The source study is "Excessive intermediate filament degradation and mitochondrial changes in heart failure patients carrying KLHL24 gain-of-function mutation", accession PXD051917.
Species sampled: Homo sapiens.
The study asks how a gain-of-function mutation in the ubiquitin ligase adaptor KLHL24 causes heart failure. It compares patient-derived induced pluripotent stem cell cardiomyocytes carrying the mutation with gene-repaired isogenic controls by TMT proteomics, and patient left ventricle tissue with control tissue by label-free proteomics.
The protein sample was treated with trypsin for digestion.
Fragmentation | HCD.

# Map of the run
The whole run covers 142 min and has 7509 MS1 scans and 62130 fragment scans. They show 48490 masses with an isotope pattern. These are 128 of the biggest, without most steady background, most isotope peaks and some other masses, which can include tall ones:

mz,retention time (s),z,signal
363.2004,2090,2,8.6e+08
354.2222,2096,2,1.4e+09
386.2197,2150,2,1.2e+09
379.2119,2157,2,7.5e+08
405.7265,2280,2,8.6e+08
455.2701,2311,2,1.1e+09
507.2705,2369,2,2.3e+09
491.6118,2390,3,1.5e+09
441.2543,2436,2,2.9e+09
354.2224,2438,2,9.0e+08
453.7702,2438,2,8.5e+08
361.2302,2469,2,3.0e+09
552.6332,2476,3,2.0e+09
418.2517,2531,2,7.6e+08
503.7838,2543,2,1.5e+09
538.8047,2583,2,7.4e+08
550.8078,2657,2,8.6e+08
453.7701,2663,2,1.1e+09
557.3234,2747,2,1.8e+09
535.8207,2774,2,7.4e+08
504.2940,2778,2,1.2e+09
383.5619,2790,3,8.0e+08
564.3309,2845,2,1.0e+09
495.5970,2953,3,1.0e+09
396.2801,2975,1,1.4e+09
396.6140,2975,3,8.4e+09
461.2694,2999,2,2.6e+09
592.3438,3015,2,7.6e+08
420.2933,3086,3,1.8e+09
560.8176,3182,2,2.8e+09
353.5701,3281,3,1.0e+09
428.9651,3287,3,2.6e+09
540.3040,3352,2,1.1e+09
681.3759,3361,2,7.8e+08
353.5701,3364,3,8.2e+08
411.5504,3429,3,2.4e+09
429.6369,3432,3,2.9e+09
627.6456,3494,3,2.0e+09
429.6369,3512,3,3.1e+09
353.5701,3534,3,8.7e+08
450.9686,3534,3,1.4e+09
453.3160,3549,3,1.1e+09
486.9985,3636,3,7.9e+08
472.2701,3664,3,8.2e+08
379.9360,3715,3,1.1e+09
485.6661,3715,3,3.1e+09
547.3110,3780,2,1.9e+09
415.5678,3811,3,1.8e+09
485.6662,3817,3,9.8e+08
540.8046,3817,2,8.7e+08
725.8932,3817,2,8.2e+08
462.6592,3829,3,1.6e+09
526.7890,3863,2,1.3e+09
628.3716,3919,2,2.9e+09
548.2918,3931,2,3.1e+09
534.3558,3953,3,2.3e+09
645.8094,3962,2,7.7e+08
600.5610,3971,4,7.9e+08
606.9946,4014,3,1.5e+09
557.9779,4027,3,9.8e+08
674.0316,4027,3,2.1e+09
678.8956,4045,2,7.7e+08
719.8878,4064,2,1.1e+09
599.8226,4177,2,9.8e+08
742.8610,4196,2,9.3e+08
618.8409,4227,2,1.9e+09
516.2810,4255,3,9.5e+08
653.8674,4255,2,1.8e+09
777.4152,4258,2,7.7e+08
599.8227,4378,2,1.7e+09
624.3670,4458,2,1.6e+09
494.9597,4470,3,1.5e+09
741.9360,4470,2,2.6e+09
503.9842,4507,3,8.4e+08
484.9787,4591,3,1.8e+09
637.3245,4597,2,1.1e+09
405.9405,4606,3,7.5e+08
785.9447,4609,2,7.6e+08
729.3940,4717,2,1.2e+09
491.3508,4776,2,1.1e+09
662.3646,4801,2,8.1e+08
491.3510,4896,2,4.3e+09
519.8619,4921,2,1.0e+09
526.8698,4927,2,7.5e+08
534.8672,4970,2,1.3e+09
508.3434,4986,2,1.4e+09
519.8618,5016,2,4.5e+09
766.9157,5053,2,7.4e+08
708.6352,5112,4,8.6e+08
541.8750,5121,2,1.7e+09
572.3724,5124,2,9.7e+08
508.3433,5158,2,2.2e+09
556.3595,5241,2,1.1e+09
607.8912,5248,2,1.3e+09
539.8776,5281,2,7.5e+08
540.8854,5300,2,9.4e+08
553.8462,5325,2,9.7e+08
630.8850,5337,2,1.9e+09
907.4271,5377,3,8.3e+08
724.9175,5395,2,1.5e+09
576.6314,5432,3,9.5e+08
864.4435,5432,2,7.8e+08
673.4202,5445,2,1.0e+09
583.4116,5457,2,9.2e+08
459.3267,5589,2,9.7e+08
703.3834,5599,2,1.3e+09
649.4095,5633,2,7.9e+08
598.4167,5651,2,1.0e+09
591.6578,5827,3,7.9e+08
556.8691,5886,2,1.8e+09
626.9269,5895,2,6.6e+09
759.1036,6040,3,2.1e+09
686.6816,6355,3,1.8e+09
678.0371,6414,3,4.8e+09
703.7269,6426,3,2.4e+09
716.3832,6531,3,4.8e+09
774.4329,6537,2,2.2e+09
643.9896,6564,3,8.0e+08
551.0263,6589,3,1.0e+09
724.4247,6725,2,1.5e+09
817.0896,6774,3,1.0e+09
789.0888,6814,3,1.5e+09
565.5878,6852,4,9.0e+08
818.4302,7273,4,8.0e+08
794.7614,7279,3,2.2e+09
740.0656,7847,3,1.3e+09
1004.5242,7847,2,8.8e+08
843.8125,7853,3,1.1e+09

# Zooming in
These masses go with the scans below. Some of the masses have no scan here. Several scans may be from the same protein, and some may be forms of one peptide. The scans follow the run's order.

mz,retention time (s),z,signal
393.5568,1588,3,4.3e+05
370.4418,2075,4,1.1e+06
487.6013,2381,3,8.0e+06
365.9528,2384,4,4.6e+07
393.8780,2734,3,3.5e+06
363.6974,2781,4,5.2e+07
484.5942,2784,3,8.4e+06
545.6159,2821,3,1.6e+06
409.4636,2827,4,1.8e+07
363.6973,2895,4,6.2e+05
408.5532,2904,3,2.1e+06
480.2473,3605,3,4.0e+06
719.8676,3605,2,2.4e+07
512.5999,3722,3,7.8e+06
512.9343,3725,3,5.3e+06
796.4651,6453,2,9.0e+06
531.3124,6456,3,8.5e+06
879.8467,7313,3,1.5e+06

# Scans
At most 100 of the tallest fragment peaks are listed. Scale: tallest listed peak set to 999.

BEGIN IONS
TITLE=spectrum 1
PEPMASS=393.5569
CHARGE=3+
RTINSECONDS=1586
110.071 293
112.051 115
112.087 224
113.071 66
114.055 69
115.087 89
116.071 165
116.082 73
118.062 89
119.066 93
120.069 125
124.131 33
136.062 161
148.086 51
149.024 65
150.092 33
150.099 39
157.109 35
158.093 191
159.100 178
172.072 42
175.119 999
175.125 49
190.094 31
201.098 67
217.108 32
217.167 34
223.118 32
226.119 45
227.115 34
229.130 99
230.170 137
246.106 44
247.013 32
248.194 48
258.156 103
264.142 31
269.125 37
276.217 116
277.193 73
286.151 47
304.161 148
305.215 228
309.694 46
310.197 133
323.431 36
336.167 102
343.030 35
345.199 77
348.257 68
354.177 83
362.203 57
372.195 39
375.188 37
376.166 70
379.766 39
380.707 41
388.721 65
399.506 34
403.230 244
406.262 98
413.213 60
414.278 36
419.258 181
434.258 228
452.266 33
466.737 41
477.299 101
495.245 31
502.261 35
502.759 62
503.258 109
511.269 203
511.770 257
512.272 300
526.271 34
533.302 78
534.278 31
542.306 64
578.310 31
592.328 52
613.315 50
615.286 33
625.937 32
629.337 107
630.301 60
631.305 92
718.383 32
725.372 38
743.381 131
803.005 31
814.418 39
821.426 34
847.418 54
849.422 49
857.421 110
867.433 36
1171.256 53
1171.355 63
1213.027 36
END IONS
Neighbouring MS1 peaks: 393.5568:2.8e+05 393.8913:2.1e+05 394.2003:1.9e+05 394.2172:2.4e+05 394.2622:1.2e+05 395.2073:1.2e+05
Fragment assignments:
175.119 y1 +R
304.161 y2 +E
403.230 y3 +V
380.707 y6(2+) +NSR
419.258 b1 +(tmtpro)-N
533.302 b2 +N
388.721 b4(2+) +SR
157.109 y1-H2O
158.093 y1-NH3
286.151 y2-H2O
542.306 y4-NH3
629.337 y5-NH3
743.381 y6-NH3
372.195 y6-NH3(2+)
112.087 immonium R-NH3
305.215 intact tag
Peptide: (tmtpro)-NNSRVER (prob. 75%); or anything else (prob. 25%)

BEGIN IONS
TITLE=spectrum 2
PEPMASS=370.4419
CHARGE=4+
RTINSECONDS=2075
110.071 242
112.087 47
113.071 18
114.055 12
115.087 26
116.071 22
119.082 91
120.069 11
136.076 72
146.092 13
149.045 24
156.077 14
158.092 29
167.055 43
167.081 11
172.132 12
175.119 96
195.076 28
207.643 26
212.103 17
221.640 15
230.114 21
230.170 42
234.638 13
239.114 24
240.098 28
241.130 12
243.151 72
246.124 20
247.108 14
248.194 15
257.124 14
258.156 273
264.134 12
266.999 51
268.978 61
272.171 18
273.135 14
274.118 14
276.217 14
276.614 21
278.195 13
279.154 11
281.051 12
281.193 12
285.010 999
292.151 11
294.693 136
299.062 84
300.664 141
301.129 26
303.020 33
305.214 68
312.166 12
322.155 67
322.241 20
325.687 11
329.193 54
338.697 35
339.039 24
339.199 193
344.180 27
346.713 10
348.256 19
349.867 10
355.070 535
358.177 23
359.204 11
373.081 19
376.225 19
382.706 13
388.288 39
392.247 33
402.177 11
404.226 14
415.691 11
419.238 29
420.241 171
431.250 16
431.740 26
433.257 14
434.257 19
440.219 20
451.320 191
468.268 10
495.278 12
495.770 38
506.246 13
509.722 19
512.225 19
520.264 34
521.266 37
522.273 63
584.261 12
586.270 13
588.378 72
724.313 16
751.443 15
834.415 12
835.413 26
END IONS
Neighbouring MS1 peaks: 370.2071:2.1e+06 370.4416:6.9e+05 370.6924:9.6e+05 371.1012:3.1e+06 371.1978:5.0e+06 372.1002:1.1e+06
Fragment assignments:
175.119 y1 +R
272.171 y2 +P
329.193 y3 +G
243.151 y4(2+) +R
300.664 y5(2+) +D
358.177 y6(2+) +D
415.691 y7(2+) +D
509.722 y9(2+) +GM
382.706 b4(2+)
440.219 b5(2+) +D
158.092 y1-NH3
312.166 y3-NH3
468.268 y4-NH3
234.638 y4-NH3(2+)
292.151 y5-NH3(2+)
112.087 immonium R-NH3
305.214 intact tag
Peptide: (tmtpro)-RGMDDDRGPR (prob. 90%)

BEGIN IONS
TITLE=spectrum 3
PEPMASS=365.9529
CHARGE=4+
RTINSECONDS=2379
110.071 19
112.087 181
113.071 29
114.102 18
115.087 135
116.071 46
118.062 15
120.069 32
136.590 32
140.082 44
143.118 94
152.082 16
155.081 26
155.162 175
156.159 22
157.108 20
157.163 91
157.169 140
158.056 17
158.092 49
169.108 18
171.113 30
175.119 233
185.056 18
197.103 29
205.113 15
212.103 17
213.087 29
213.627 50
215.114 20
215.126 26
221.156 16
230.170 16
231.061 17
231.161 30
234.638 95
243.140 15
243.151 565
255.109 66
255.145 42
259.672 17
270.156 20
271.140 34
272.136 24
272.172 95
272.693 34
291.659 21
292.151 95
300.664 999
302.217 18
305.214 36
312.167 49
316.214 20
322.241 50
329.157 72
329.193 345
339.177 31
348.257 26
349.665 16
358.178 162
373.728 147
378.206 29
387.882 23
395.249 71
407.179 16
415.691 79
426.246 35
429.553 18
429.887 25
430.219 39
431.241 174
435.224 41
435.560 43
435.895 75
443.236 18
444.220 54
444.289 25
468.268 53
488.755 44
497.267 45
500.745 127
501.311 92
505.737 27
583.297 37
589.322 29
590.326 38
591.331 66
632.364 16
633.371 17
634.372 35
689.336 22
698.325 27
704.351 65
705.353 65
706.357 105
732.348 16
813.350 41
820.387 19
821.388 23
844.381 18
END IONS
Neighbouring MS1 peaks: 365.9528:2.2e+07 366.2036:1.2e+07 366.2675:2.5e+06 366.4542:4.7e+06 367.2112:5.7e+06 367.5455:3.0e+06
Fragment assignments:
175.119 y1 +R
272.172 y2 +P
136.590 y2(2+)
329.193 y3 +G
243.151 y4(2+) +R
300.664 y5(2+) +D
358.178 y6(2+) +D
415.691 y7(2+) +D
500.745 y9(2+) +GL
231.161 b1(2+) +(tmtpro)-R
259.672 b2(2+) +G
316.214 b3(2+) +L
373.728 b4(2+) +D
431.241 b5(2+) +D
488.755 b6(2+) +D
378.206 b7(3+) +R
157.108 y1-H2O
158.092 y1-NH3
255.145 y2-NH3
312.167 y3-NH3
468.268 y4-NH3
234.638 y4-NH3(2+)
583.297 y5-NH3
291.659 y5-H2O(2+)
292.151 y5-NH3(2+)
698.325 y6-NH3
349.665 y6-NH3(2+)
813.350 y7-NH3
407.179 y7-NH3(2+)
501.311 b2-NH3
143.118 int. GL-CO
155.081 int. GP
171.113 int. GL
231.061 int. DD
272.136 int. DR
329.157 int. DRG
112.087 immonium R-NH3
305.214 intact tag
Peptide: (tmtpro)-RGLDDDRGPR (prob. 99%)

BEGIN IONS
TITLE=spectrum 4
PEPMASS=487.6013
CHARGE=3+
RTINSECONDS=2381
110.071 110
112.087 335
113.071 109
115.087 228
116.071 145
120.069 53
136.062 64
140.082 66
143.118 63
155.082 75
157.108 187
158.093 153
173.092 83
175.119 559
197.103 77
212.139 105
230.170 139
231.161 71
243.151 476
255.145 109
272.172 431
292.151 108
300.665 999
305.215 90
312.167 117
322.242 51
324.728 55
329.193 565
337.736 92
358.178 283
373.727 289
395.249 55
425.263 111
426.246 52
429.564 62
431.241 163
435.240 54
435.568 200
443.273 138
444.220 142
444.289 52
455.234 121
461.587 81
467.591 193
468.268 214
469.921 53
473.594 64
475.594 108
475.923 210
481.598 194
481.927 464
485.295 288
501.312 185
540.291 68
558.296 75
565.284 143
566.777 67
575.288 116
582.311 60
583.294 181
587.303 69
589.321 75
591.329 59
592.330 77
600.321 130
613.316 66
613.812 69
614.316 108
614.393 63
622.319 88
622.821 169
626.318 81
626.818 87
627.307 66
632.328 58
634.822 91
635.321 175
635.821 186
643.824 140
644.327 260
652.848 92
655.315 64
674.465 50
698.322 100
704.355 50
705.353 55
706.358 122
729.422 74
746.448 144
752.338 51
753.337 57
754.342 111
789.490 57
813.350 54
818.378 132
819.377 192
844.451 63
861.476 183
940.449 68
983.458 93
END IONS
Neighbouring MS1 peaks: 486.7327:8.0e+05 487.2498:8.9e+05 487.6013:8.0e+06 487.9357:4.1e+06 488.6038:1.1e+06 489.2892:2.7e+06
The same neutral mass as scan 3, at another charge and at about the same time. The peaks in common include that scan's b4(2+), b5(2+), y1, y2, y3, y4(2+), y5(2+) and y6(2+).
Fragment assignments:
175.119 y1 +R
272.172 y2 +P
329.193 y3 +G
485.295 y4 +R
243.151 y4(2+)
600.321 y5 +D
300.665 y5(2+)
358.178 y6(2+) +D
231.161 b1(2+) +(tmtpro)-R
746.448 b4 +GLD
373.727 b4(2+)
861.476 b5 +D
431.241 b5(2+)
157.108 y1-H2O
158.093 y1-NH3
255.145 y2-NH3
312.167 y3-NH3
468.268 y4-NH3
582.311 y5-H2O
583.294 y5-NH3
292.151 y5-NH3(2+)
698.322 y6-NH3
813.350 y7-NH3
983.458 y9-NH3
501.312 b2-NH3
614.393 b3-NH3
729.422 b4-NH3
844.451 b5-NH3
558.296 b7-NH3(2+)
481.598 p-H2O(3+)
481.927 p-NH3(3+)
155.082 int. GP
112.087 immonium R-NH3
305.215 intact tag
Peptide: (tmtpro)-RGLDDDRGPR (prob. 99%)

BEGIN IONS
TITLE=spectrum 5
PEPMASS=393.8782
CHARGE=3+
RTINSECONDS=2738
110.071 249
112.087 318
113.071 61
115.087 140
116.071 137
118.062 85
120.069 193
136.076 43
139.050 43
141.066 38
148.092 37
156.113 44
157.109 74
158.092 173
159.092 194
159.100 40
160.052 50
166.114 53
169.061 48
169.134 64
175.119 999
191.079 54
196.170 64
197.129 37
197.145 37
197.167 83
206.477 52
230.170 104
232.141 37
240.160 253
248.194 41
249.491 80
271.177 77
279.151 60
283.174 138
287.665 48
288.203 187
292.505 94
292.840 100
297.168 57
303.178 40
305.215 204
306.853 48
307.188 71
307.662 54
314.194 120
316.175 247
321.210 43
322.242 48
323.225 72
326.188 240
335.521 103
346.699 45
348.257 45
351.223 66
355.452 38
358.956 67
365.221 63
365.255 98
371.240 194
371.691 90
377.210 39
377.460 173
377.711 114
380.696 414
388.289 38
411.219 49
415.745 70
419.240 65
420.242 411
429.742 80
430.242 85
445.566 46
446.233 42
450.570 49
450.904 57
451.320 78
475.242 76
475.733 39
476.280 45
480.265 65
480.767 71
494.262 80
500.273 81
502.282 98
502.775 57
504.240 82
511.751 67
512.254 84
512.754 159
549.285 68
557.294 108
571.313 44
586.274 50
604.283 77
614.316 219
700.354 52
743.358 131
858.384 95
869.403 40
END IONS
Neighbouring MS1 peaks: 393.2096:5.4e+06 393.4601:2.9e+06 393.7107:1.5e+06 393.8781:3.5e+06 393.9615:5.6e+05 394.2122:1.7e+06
Fragment assignments:
175.119 y1 +R
166.114 y2(2+) +R
287.665 y4(2+) +GW
316.175 y5(2+) +G
380.696 y6(2+) +E
420.242 b1 +(tmtpro)-D
549.285 b2 +E
157.109 y1-H2O
158.092 y1-NH3
314.194 y2-NH3
500.273 y3-NH3
557.294 y4-NH3
279.151 y4-NH3(2+)
614.316 y5-NH3
307.662 y5-NH3(2+)
743.358 y6-NH3
371.691 y6-H2O(2+)
112.087 immonium R-NH3
159.092 immonium W
305.215 intact tag
Peptide: (tmtpro)-DEGGWRR (prob. 95%)

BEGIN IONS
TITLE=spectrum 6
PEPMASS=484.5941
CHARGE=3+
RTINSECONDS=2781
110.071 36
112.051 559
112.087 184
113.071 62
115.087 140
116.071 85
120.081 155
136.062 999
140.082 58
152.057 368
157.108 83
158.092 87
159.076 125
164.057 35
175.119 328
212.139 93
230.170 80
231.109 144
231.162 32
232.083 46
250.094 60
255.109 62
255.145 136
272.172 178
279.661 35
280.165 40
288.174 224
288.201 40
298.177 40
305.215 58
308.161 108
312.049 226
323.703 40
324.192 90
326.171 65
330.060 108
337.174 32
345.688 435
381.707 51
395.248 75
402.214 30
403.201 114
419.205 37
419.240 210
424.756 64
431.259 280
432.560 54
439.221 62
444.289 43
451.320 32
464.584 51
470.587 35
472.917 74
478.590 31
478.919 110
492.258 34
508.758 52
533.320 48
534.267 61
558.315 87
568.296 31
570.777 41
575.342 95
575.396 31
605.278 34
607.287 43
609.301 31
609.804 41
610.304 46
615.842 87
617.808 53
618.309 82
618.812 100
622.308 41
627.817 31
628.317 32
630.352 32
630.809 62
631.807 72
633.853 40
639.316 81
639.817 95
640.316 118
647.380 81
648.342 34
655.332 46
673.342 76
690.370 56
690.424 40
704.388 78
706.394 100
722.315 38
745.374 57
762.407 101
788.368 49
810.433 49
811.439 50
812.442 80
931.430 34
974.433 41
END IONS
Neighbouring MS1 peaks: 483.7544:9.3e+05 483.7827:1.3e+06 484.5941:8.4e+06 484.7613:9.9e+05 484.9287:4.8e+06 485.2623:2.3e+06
Fragment assignments:
175.119 y1 +R
272.172 y2 +P
419.240 y3 +F
575.342 y4 +R
288.174 y4(2+)
690.370 y5 +D
345.688 y5(2+)
403.201 y6(2+) +D
231.162 b1(2+) +(tmtpro)-R
647.380 b3 +AD
324.192 b3(2+)
762.407 b4 +D
381.707 b4(2+)
439.221 b5(2+) +D
157.108 y1-H2O
158.092 y1-NH3
255.145 y2-NH3
402.214 y3-NH3
558.315 y4-NH3
279.661 y4-NH3(2+)
673.342 y5-NH3
337.174 y5-NH3(2+)
788.368 y6-NH3
974.433 y8-NH3
630.352 b3-NH3
745.374 b4-NH3
508.758 b6-NH3(2+)
478.590 p-H2O(3+)
478.919 p-NH3(3+)
419.205 int. DRF
112.087 immonium R-NH3
120.081 immonium F
305.215 intact tag
Peptide: (tmtpro)-RADDDRFPR (prob. 99%)

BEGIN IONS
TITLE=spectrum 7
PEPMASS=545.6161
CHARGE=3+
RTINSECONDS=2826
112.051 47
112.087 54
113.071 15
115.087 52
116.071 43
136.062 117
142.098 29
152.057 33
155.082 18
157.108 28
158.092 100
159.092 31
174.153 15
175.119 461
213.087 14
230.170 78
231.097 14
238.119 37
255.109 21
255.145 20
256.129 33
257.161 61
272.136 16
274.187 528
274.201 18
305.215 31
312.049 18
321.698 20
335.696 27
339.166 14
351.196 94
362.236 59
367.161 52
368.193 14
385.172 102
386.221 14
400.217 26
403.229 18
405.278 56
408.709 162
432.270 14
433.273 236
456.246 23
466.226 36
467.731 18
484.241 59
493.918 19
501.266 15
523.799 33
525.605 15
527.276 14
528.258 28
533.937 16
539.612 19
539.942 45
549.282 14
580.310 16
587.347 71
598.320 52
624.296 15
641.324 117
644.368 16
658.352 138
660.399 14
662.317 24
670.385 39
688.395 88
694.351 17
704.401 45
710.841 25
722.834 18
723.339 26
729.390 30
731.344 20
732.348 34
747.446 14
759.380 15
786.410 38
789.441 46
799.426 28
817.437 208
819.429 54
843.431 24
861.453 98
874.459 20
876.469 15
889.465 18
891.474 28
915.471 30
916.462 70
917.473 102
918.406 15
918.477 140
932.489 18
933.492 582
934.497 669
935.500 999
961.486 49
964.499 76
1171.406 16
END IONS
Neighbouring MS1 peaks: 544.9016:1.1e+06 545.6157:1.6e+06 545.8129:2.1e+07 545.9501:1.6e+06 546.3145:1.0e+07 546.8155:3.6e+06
Fragment assignments:
175.119 y1 +R
351.196 y5(2+)
408.709 y6(2+) +D
466.226 y7(2+) +D
704.401 b4
819.429 b5 +D
467.731 b6(2+) +D
157.108 y1-H2O
158.092 y1-NH3
527.276 y4-H2O
528.258 y4-NH3
539.612 p-H2O(3+)
539.942 p-NH3(3+)
112.087 immonium R-NH3
159.092 immonium W
305.215 intact tag
Peptide: (tmtpro)-RGADDDRPSWR (prob. 85%); or anything else (prob. 15%)

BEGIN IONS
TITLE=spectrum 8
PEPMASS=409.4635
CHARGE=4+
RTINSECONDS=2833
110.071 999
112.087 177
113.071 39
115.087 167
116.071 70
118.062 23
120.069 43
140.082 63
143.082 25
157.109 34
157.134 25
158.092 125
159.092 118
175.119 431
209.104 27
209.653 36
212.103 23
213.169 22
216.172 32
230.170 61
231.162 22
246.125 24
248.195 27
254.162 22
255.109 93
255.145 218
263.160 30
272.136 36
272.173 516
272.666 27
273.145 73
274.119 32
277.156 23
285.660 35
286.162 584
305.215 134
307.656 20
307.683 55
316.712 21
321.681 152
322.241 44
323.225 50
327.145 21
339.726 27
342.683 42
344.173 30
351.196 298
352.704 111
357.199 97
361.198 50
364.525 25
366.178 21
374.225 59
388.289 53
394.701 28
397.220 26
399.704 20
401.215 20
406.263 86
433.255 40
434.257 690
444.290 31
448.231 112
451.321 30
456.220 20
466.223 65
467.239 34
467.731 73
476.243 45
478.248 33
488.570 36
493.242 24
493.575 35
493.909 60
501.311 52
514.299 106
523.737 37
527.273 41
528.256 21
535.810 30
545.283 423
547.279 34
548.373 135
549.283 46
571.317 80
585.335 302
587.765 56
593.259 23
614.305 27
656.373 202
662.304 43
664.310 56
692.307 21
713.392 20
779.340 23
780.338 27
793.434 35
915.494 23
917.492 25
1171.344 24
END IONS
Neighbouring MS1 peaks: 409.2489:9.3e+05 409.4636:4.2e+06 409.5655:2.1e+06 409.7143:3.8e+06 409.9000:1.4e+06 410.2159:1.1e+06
Same neutral mass as scan 7, in a different charge state and at about the same time. The peaks in common include scan 7's b6(2+), y1, y5(2+) and y7(2+).
Fragment assignments:
175.119 y1 +R
361.198 y2 +W
448.231 y3 +S
545.283 y4 +P
273.145 y4(2+)
351.196 y5(2+) +R
466.223 y7(2+) +DD
523.737 y8(2+) +D
587.765 y10(2+) +GA
231.162 b1(2+) +(tmtpro)-R
352.704 b4(2+) +GAD
467.731 b6(2+) +DD
157.109 y1-H2O
158.092 y1-NH3
344.173 y2-NH3
527.273 y4-H2O
528.256 y4-NH3
342.683 y5-NH3(2+)
399.704 y6-H2O(2+)
501.311 b2-NH3
401.215 b5-H2O(2+)
456.220 int. DRPS
112.087 immonium R-NH3
159.092 immonium W
305.215 intact tag
Peptide: (tmtpro)-RGADDDRPSWR (prob. 99%)
Apparently also in the isolation window: (tmtpro)-EHAALEPR/3 at m/z 409.57, with y2 272.173, y4 514.299, b2 571.317, y5 585.335, y6 656.373, b4 713.392, y7 793.434

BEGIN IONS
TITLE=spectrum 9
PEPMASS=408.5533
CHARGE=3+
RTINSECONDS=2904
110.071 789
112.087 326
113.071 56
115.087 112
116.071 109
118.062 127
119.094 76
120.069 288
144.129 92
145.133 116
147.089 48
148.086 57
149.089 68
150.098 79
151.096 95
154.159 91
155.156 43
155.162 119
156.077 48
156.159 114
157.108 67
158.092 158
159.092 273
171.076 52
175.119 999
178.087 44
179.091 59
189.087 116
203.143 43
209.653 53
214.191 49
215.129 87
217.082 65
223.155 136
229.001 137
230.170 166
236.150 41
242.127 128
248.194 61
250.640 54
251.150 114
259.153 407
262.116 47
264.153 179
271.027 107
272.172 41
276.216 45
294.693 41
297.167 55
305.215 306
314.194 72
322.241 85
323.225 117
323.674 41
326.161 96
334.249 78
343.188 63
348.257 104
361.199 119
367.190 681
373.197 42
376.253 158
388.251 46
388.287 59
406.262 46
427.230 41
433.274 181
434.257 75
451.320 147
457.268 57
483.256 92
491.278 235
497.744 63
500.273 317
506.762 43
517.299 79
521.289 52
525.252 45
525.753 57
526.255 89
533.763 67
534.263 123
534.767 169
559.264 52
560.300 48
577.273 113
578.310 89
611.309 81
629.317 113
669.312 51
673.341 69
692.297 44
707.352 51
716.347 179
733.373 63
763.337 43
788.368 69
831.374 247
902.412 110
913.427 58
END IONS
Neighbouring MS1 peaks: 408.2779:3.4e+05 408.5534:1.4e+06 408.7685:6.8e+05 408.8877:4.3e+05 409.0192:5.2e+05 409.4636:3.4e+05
Fragment assignments:
175.119 y1 +R
517.299 y3 +WR
259.153 y3(2+)
323.674 y4(2+) +E
733.373 y5 +S
367.190 y5(2+)
376.253 b1 +(tmtpro)-A
491.278 b2 +D
578.310 b3 +S
707.352 b4 +E
157.108 y1-H2O
158.092 y1-NH3
314.194 y2-NH3
500.273 y3-NH3
250.640 y3-NH3(2+)
629.317 y4-NH3
716.347 y5-NH3
831.374 y6-NH3
560.300 b3-H2O
348.257 a1
559.264 int. SEWR
112.087 immonium R-NH3
159.092 immonium W
305.215 intact tag
Peptide: (tmtpro)-ADSEWRR (prob. 99%)

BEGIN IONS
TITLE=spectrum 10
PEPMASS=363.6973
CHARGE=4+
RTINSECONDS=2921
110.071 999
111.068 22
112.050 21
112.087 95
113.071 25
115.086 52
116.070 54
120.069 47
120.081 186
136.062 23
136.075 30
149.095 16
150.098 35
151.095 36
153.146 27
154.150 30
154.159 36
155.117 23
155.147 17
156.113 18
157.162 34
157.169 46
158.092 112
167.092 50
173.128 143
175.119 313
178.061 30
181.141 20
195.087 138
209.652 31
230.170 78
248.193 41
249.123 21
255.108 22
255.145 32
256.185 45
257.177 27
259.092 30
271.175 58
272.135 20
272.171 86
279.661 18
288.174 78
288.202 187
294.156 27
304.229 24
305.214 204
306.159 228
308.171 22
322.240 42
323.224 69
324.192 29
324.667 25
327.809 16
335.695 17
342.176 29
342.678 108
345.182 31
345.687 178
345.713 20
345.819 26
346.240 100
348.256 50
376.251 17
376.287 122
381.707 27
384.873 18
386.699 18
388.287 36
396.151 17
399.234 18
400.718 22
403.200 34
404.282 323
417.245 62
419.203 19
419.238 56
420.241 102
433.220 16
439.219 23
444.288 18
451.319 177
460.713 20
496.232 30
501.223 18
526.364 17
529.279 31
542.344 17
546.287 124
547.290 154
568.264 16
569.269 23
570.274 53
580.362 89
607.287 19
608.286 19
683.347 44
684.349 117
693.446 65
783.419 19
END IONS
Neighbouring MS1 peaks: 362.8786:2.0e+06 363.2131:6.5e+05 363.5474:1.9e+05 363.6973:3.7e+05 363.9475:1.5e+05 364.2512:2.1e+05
Same neutral mass as scan 6, at another charge, but 2 min later. Shared peaks include scan 6's b4(2+), b5(2+), y1, y2, y3, y4(2+), y5(2+) and y6(2+).
Fragment assignments:
175.119 y1 +R
272.171 y2 +P
419.238 y3 +F
288.174 y4(2+) +R
345.687 y5(2+) +D
403.200 y6(2+) +D
460.713 y7(2+) +D
496.232 y8(2+) +A
324.192 b3(2+) +(tmtpro)-RAD
381.707 b4(2+) +D
439.219 b5(2+) +D
345.182 b6(3+) +R
158.092 y1-NH3
255.145 y2-NH3
279.661 y4-NH3(2+)
112.087 immonium R-NH3
120.081 immonium F
305.214 intact tag
Peptide: (tmtpro)-RADDDRFPR (prob. 99%)

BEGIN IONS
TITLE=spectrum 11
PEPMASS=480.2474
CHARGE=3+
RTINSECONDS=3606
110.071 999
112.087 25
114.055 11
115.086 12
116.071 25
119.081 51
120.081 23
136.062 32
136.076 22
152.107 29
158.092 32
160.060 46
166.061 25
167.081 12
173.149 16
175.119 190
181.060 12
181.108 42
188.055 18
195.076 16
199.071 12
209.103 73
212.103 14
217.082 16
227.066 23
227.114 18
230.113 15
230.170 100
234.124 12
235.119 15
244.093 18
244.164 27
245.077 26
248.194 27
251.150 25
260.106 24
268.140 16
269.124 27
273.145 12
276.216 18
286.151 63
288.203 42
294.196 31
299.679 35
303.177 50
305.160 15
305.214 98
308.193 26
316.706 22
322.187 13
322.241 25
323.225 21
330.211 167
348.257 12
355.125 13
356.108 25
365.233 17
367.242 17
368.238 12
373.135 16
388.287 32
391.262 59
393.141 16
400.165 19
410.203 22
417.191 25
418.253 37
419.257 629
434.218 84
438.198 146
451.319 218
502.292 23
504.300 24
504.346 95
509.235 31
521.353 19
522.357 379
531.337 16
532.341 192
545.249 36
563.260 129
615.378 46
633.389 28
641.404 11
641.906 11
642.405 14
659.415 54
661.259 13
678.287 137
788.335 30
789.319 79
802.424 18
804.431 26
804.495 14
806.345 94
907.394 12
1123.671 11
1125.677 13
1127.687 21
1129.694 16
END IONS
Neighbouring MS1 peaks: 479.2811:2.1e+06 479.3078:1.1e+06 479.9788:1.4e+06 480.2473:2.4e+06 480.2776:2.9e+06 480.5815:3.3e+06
Fragment assignments:
175.119 y1 +R
303.177 y2 +Q
434.218 y3 +M
563.260 y4 +E
678.287 y5 +D
806.345 y6 +Q
907.394 y7 +T
419.257 b1 +(tmtpro)-N
532.341 b2 +L
633.389 b3 +T
158.092 y1-NH3
286.151 y2-NH3
417.191 y3-NH3
545.249 y4-H2O
661.259 y5-NH3
788.335 y6-H2O
789.319 y6-NH3
615.378 b3-H2O
391.262 a1
504.346 a2
355.125 int. QDE-H2O
373.135 int. QDE
112.087 immonium R-NH3
305.214 intact tag
Peptide: (tmtpro)-NLTQDEMQR (prob. 99%)

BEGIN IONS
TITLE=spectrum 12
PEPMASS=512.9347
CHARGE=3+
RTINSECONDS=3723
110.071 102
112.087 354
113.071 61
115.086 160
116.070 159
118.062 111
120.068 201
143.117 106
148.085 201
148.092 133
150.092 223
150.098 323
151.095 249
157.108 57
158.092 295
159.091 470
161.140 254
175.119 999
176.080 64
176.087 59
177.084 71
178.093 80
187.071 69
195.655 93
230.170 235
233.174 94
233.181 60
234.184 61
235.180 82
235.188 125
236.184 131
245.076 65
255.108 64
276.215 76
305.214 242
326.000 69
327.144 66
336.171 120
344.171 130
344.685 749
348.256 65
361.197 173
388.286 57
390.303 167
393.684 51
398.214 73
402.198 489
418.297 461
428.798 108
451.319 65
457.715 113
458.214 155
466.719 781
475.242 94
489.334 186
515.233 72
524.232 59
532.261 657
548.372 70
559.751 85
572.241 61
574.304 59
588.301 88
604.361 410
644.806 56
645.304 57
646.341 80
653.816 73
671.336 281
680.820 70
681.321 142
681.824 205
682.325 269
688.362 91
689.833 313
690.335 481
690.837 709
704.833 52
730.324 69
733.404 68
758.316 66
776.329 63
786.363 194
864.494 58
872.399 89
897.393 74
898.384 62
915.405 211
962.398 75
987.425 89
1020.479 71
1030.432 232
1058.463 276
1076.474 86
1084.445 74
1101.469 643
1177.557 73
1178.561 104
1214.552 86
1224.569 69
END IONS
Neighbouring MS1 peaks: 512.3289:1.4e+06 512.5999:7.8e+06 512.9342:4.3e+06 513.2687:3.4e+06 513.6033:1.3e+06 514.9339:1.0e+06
Fragment assignments:
175.119 y1 +R
361.197 y2 +W
475.242 y3 +N
532.261 y4 +G
688.362 y5 +R
344.685 y5(2+)
402.198 y6(2+) +D
466.719 y7(2+) +E
524.232 y8(2+) +D
559.751 y9(2+) +A
418.297 b1 +(tmtpro)-I
489.334 b2 +A
604.361 b3 +D
733.404 b4 +E
588.301 b8(2+)
157.108 y1-H2O
158.092 y1-NH3
344.171 y2-NH3
458.214 y3-NH3
515.233 y4-NH3
671.336 y5-NH3
336.171 y5-NH3(2+)
786.363 y6-NH3
393.684 y6-NH3(2+)
915.405 y7-NH3
457.715 y7-H2O(2+)
1030.432 y8-NH3
1101.469 y9-NH3
390.303 a1
187.071 int. AD
245.076 int. DE
112.087 immonium R-NH3
159.091 immonium W
305.214 intact tag
Peptide: (tmtpro)-IADEDRGNWR isolated at M+1 (prob. 99%)

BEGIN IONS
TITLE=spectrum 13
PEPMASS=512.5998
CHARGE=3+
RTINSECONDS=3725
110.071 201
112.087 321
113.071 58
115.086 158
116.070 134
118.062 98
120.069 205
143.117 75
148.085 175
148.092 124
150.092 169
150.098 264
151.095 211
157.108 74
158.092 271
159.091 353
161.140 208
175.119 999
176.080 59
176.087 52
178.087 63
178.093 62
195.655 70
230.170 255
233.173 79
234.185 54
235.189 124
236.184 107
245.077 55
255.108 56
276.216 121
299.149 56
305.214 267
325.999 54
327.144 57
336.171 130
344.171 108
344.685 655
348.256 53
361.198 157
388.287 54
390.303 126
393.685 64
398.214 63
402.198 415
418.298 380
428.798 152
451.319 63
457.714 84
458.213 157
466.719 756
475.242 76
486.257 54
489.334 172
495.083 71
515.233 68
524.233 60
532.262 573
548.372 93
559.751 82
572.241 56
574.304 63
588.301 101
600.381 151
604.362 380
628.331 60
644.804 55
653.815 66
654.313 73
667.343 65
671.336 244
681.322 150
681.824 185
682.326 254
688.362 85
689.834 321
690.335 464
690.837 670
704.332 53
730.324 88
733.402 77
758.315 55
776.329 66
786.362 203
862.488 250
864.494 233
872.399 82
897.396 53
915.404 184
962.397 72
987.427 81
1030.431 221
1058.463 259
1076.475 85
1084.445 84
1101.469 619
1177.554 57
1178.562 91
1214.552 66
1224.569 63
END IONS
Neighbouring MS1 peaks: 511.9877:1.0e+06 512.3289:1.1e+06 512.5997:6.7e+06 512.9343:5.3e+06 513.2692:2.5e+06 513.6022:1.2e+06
Fragment assignments:
175.119 y1 +R
361.198 y2 +W
475.242 y3 +N
532.262 y4 +G
688.362 y5 +R
344.685 y5(2+)
402.198 y6(2+) +D
466.719 y7(2+) +E
524.233 y8(2+) +D
559.751 y9(2+) +A
418.298 b1 +(tmtpro)-I
489.334 b2 +A
604.362 b3 +D
733.402 b4 +E
588.301 b8(2+)
157.108 y1-H2O
158.092 y1-NH3
344.171 y2-NH3
458.213 y3-NH3
515.233 y4-NH3
671.336 y5-NH3
336.171 y5-NH3(2+)
786.362 y6-NH3
393.685 y6-NH3(2+)
915.404 y7-NH3
457.714 y7-H2O(2+)
1030.431 y8-NH3
1101.469 y9-NH3
390.303 a1
245.077 int. DE
112.087 immonium R-NH3
159.091 immonium W
305.214 intact tag
Peptide: (tmtpro)-IADEDRGNWR (prob. 99%)

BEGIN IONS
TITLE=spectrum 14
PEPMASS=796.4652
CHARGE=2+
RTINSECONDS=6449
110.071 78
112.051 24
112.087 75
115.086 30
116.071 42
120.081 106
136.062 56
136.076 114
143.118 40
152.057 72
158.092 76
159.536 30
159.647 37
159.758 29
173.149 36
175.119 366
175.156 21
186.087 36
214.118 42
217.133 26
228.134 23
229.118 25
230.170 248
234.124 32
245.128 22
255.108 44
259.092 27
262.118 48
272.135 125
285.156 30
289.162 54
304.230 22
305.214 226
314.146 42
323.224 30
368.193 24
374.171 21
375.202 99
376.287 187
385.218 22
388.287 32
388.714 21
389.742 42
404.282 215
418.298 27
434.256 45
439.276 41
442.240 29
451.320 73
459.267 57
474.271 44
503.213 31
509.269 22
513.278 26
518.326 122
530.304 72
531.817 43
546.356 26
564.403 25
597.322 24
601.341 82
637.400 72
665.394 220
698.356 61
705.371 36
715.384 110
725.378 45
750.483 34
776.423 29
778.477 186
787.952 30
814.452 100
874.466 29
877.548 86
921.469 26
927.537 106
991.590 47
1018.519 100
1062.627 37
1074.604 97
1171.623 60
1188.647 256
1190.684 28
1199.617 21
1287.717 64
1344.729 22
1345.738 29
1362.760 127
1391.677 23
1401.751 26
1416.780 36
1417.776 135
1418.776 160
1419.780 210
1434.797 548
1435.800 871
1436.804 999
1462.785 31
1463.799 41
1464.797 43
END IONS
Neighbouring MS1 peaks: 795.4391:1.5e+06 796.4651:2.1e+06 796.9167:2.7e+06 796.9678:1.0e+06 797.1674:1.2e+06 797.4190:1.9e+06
Fragment assignments:
175.119 y1 +R
289.162 y2 +N
459.267 y4 +GI
530.304 y5 +A
601.341 y6 +A
715.384 y7 +N
814.452 y8 +V
927.537 y9 +L
1074.604 y10 +F
1188.647 y11 +N
404.282 b1 +(tmtpro)-V
518.326 b2 +N
665.394 b3 +F
778.477 b4 +L
877.548 b5 +V
991.590 b6 +N
1062.627 b7 +A
1190.684 b9 +AG
158.092 y1-NH3
272.135 y2-NH3
385.218 y3-NH3
442.240 y4-NH3
513.278 y5-NH3
698.356 y7-NH3
1171.623 y11-NH3
376.287 a1
637.400 a3
750.483 a4
787.952 p-NH3(2+)
285.156 int. VNA
314.146 int. NAAG
375.202 int. NFL
474.271 int. NFLV
112.087 immonium R-NH3
120.081 immonium F
305.214 intact tag
Peptide: (tmtpro)-VNFLVNAAGINR (prob. 99%)

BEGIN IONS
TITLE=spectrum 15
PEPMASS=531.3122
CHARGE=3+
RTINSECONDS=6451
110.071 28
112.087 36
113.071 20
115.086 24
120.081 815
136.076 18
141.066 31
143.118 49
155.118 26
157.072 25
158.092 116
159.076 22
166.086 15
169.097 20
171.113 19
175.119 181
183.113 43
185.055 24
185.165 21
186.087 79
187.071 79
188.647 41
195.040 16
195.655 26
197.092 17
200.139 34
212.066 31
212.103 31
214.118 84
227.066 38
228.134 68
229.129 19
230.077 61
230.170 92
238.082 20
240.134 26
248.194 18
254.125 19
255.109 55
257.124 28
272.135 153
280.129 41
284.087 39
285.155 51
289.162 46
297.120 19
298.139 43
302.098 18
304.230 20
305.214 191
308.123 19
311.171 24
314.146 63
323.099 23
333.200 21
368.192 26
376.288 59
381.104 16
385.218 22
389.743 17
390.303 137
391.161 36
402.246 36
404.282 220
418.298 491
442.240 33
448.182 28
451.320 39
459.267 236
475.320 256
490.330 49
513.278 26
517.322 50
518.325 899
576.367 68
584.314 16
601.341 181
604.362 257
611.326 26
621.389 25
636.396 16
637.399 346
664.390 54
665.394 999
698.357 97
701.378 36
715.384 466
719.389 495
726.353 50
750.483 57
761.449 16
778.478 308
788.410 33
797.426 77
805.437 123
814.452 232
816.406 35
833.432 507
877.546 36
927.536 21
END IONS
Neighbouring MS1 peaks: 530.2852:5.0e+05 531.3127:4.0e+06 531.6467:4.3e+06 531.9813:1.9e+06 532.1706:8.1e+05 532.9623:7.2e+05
The same neutral mass as scan 14, in a different charge state and at about the same time. Shared peaks include scan 14's b5, y1, y2, y4, y6, y7, y8 and y9.
Fragment assignments:
175.119 y1 +R
289.162 y2 +N
402.246 y3 +I
459.267 y4 +G
601.341 y6 +AA
715.384 y7 +N
814.452 y8 +V
927.536 y9 +L
404.282 b1 +(tmtpro)-V
518.325 b2 +N
665.394 b3 +F
778.478 b4 +L
877.546 b5 +V
158.092 y1-NH3
272.135 y2-NH3
385.218 y3-NH3
442.240 y4-NH3
513.278 y5-NH3
584.314 y6-NH3
698.357 y7-NH3
797.426 y8-NH3
761.449 b4-NH3
376.288 a1
490.330 a2
637.399 a3
750.483 a4
143.118 int. GI-CO
171.113 int. GI
186.087 int. NA
200.139 int. IN-CO
214.118 int. VN
228.134 int. IN
257.124 int. NAA
285.155 int. VNA
314.146 int. NAAG
112.087 immonium R-NH3
120.081 immonium F
305.214 intact tag
Peptide: (tmtpro)-VNFLVNAAGINR (prob. 99%)

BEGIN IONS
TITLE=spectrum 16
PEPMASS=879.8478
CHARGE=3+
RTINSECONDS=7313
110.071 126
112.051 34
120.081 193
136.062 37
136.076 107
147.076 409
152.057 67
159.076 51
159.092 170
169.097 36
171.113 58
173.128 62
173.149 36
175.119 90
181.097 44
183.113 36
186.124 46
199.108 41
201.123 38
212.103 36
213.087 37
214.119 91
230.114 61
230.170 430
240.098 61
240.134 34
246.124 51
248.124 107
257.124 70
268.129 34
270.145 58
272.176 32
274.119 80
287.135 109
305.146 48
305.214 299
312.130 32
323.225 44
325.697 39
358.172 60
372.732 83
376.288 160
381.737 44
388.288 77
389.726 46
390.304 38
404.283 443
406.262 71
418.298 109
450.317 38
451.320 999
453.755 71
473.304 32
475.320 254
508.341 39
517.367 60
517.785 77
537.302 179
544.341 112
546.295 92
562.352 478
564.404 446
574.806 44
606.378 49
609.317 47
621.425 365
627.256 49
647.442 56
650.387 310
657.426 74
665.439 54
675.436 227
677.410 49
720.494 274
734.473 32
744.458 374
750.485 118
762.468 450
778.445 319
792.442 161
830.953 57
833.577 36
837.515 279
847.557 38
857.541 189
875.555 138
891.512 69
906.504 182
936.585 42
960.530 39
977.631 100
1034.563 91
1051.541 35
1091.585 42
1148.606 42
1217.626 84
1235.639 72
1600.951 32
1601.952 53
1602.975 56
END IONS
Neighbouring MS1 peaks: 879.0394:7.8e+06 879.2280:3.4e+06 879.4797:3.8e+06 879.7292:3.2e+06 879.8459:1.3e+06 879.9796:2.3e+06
Fragment assignments:
451.320 y1 +K(tmtpro)
564.404 y2 +L
621.425 y3 +G
720.494 y4 +V
833.577 y5 +I
977.631 y7 +GS
406.262 b1 +(tmtpro)-T
537.302 b2 +M
650.387 b3 +I
778.445 b4 +Q
906.504 b5 +Q
1034.563 b6 +Q
1091.585 b7 +G
1148.606 b8 +G
1235.639 b9 +S
1217.626 b9-H2O
358.172 int. NVGS
305.214 intact tag
Peptide: (tmtpro)-TMIQQQGGSIVNVGSIVGLK(tmtpro) (prob. 99%)

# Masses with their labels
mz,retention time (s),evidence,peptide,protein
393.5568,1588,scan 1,(tmtpro)-NNSRVER (uncertain),"EIF3A, if the peptide is right"
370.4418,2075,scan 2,(tmtpro)-RGMDDDRGPR,EIF3A
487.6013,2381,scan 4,(tmtpro)-RGLDDDRGPR,EIF3A
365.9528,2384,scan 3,(tmtpro)-RGLDDDRGPR,EIF3A
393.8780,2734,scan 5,(tmtpro)-DEGGWRR,EIF3A
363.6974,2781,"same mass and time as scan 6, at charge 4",(tmtpro)-RADDDRFPR,EIF3A
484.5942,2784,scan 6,(tmtpro)-RADDDRFPR,EIF3A
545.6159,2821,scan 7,(tmtpro)-RGADDDRPSWR,EIF3A
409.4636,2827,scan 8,(tmtpro)-RGADDDRPSWR,EIF3A
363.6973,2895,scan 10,(tmtpro)-RADDDRFPR,EIF3A
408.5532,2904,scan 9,(tmtpro)-ADSEWRR,EIF3A (or a close relative)
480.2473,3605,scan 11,(tmtpro)-NLTQDEMQR,EIF3A
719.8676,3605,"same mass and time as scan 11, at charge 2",(tmtpro)-NLTQDEMQR,EIF3A
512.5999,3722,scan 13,(tmtpro)-IADEDRGNWR,EIF3A
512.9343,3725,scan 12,(tmtpro)-IADEDRGNWR isolated at M+1,EIF3A
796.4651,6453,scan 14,(tmtpro)-VNFLVNAAGINR,CBR4
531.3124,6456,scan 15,(tmtpro)-VNFLVNAAGINR,CBR4
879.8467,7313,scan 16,(tmtpro)-TMIQQQGGSIVNVGSIVGLK(tmtpro),CBR4

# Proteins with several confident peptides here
- Scans 2, 3, 4, 5, 6, 7, 8, 9, 10, 11, 12 and 13: 8 peptides of Eukaryotic translation initiation factor 3 subunit A (EIF3A, Q14152). These scans cover residues 309-317, 905-911, 960-969, 980-990, 1001-1010, 1071-1080, 1151-1159 and 1244-1250 of its 1382 residues. 1 of the peptides could also come from a close relative. Scan 1 may belong here too.
- Scans 14, 15 and 16: 2 peptides of 3-oxoacyl-[acyl-carrier-protein] reductase (CBR4, Q8N4T8). These scans cover residues 77-88 and 121-140 of its 237 residues.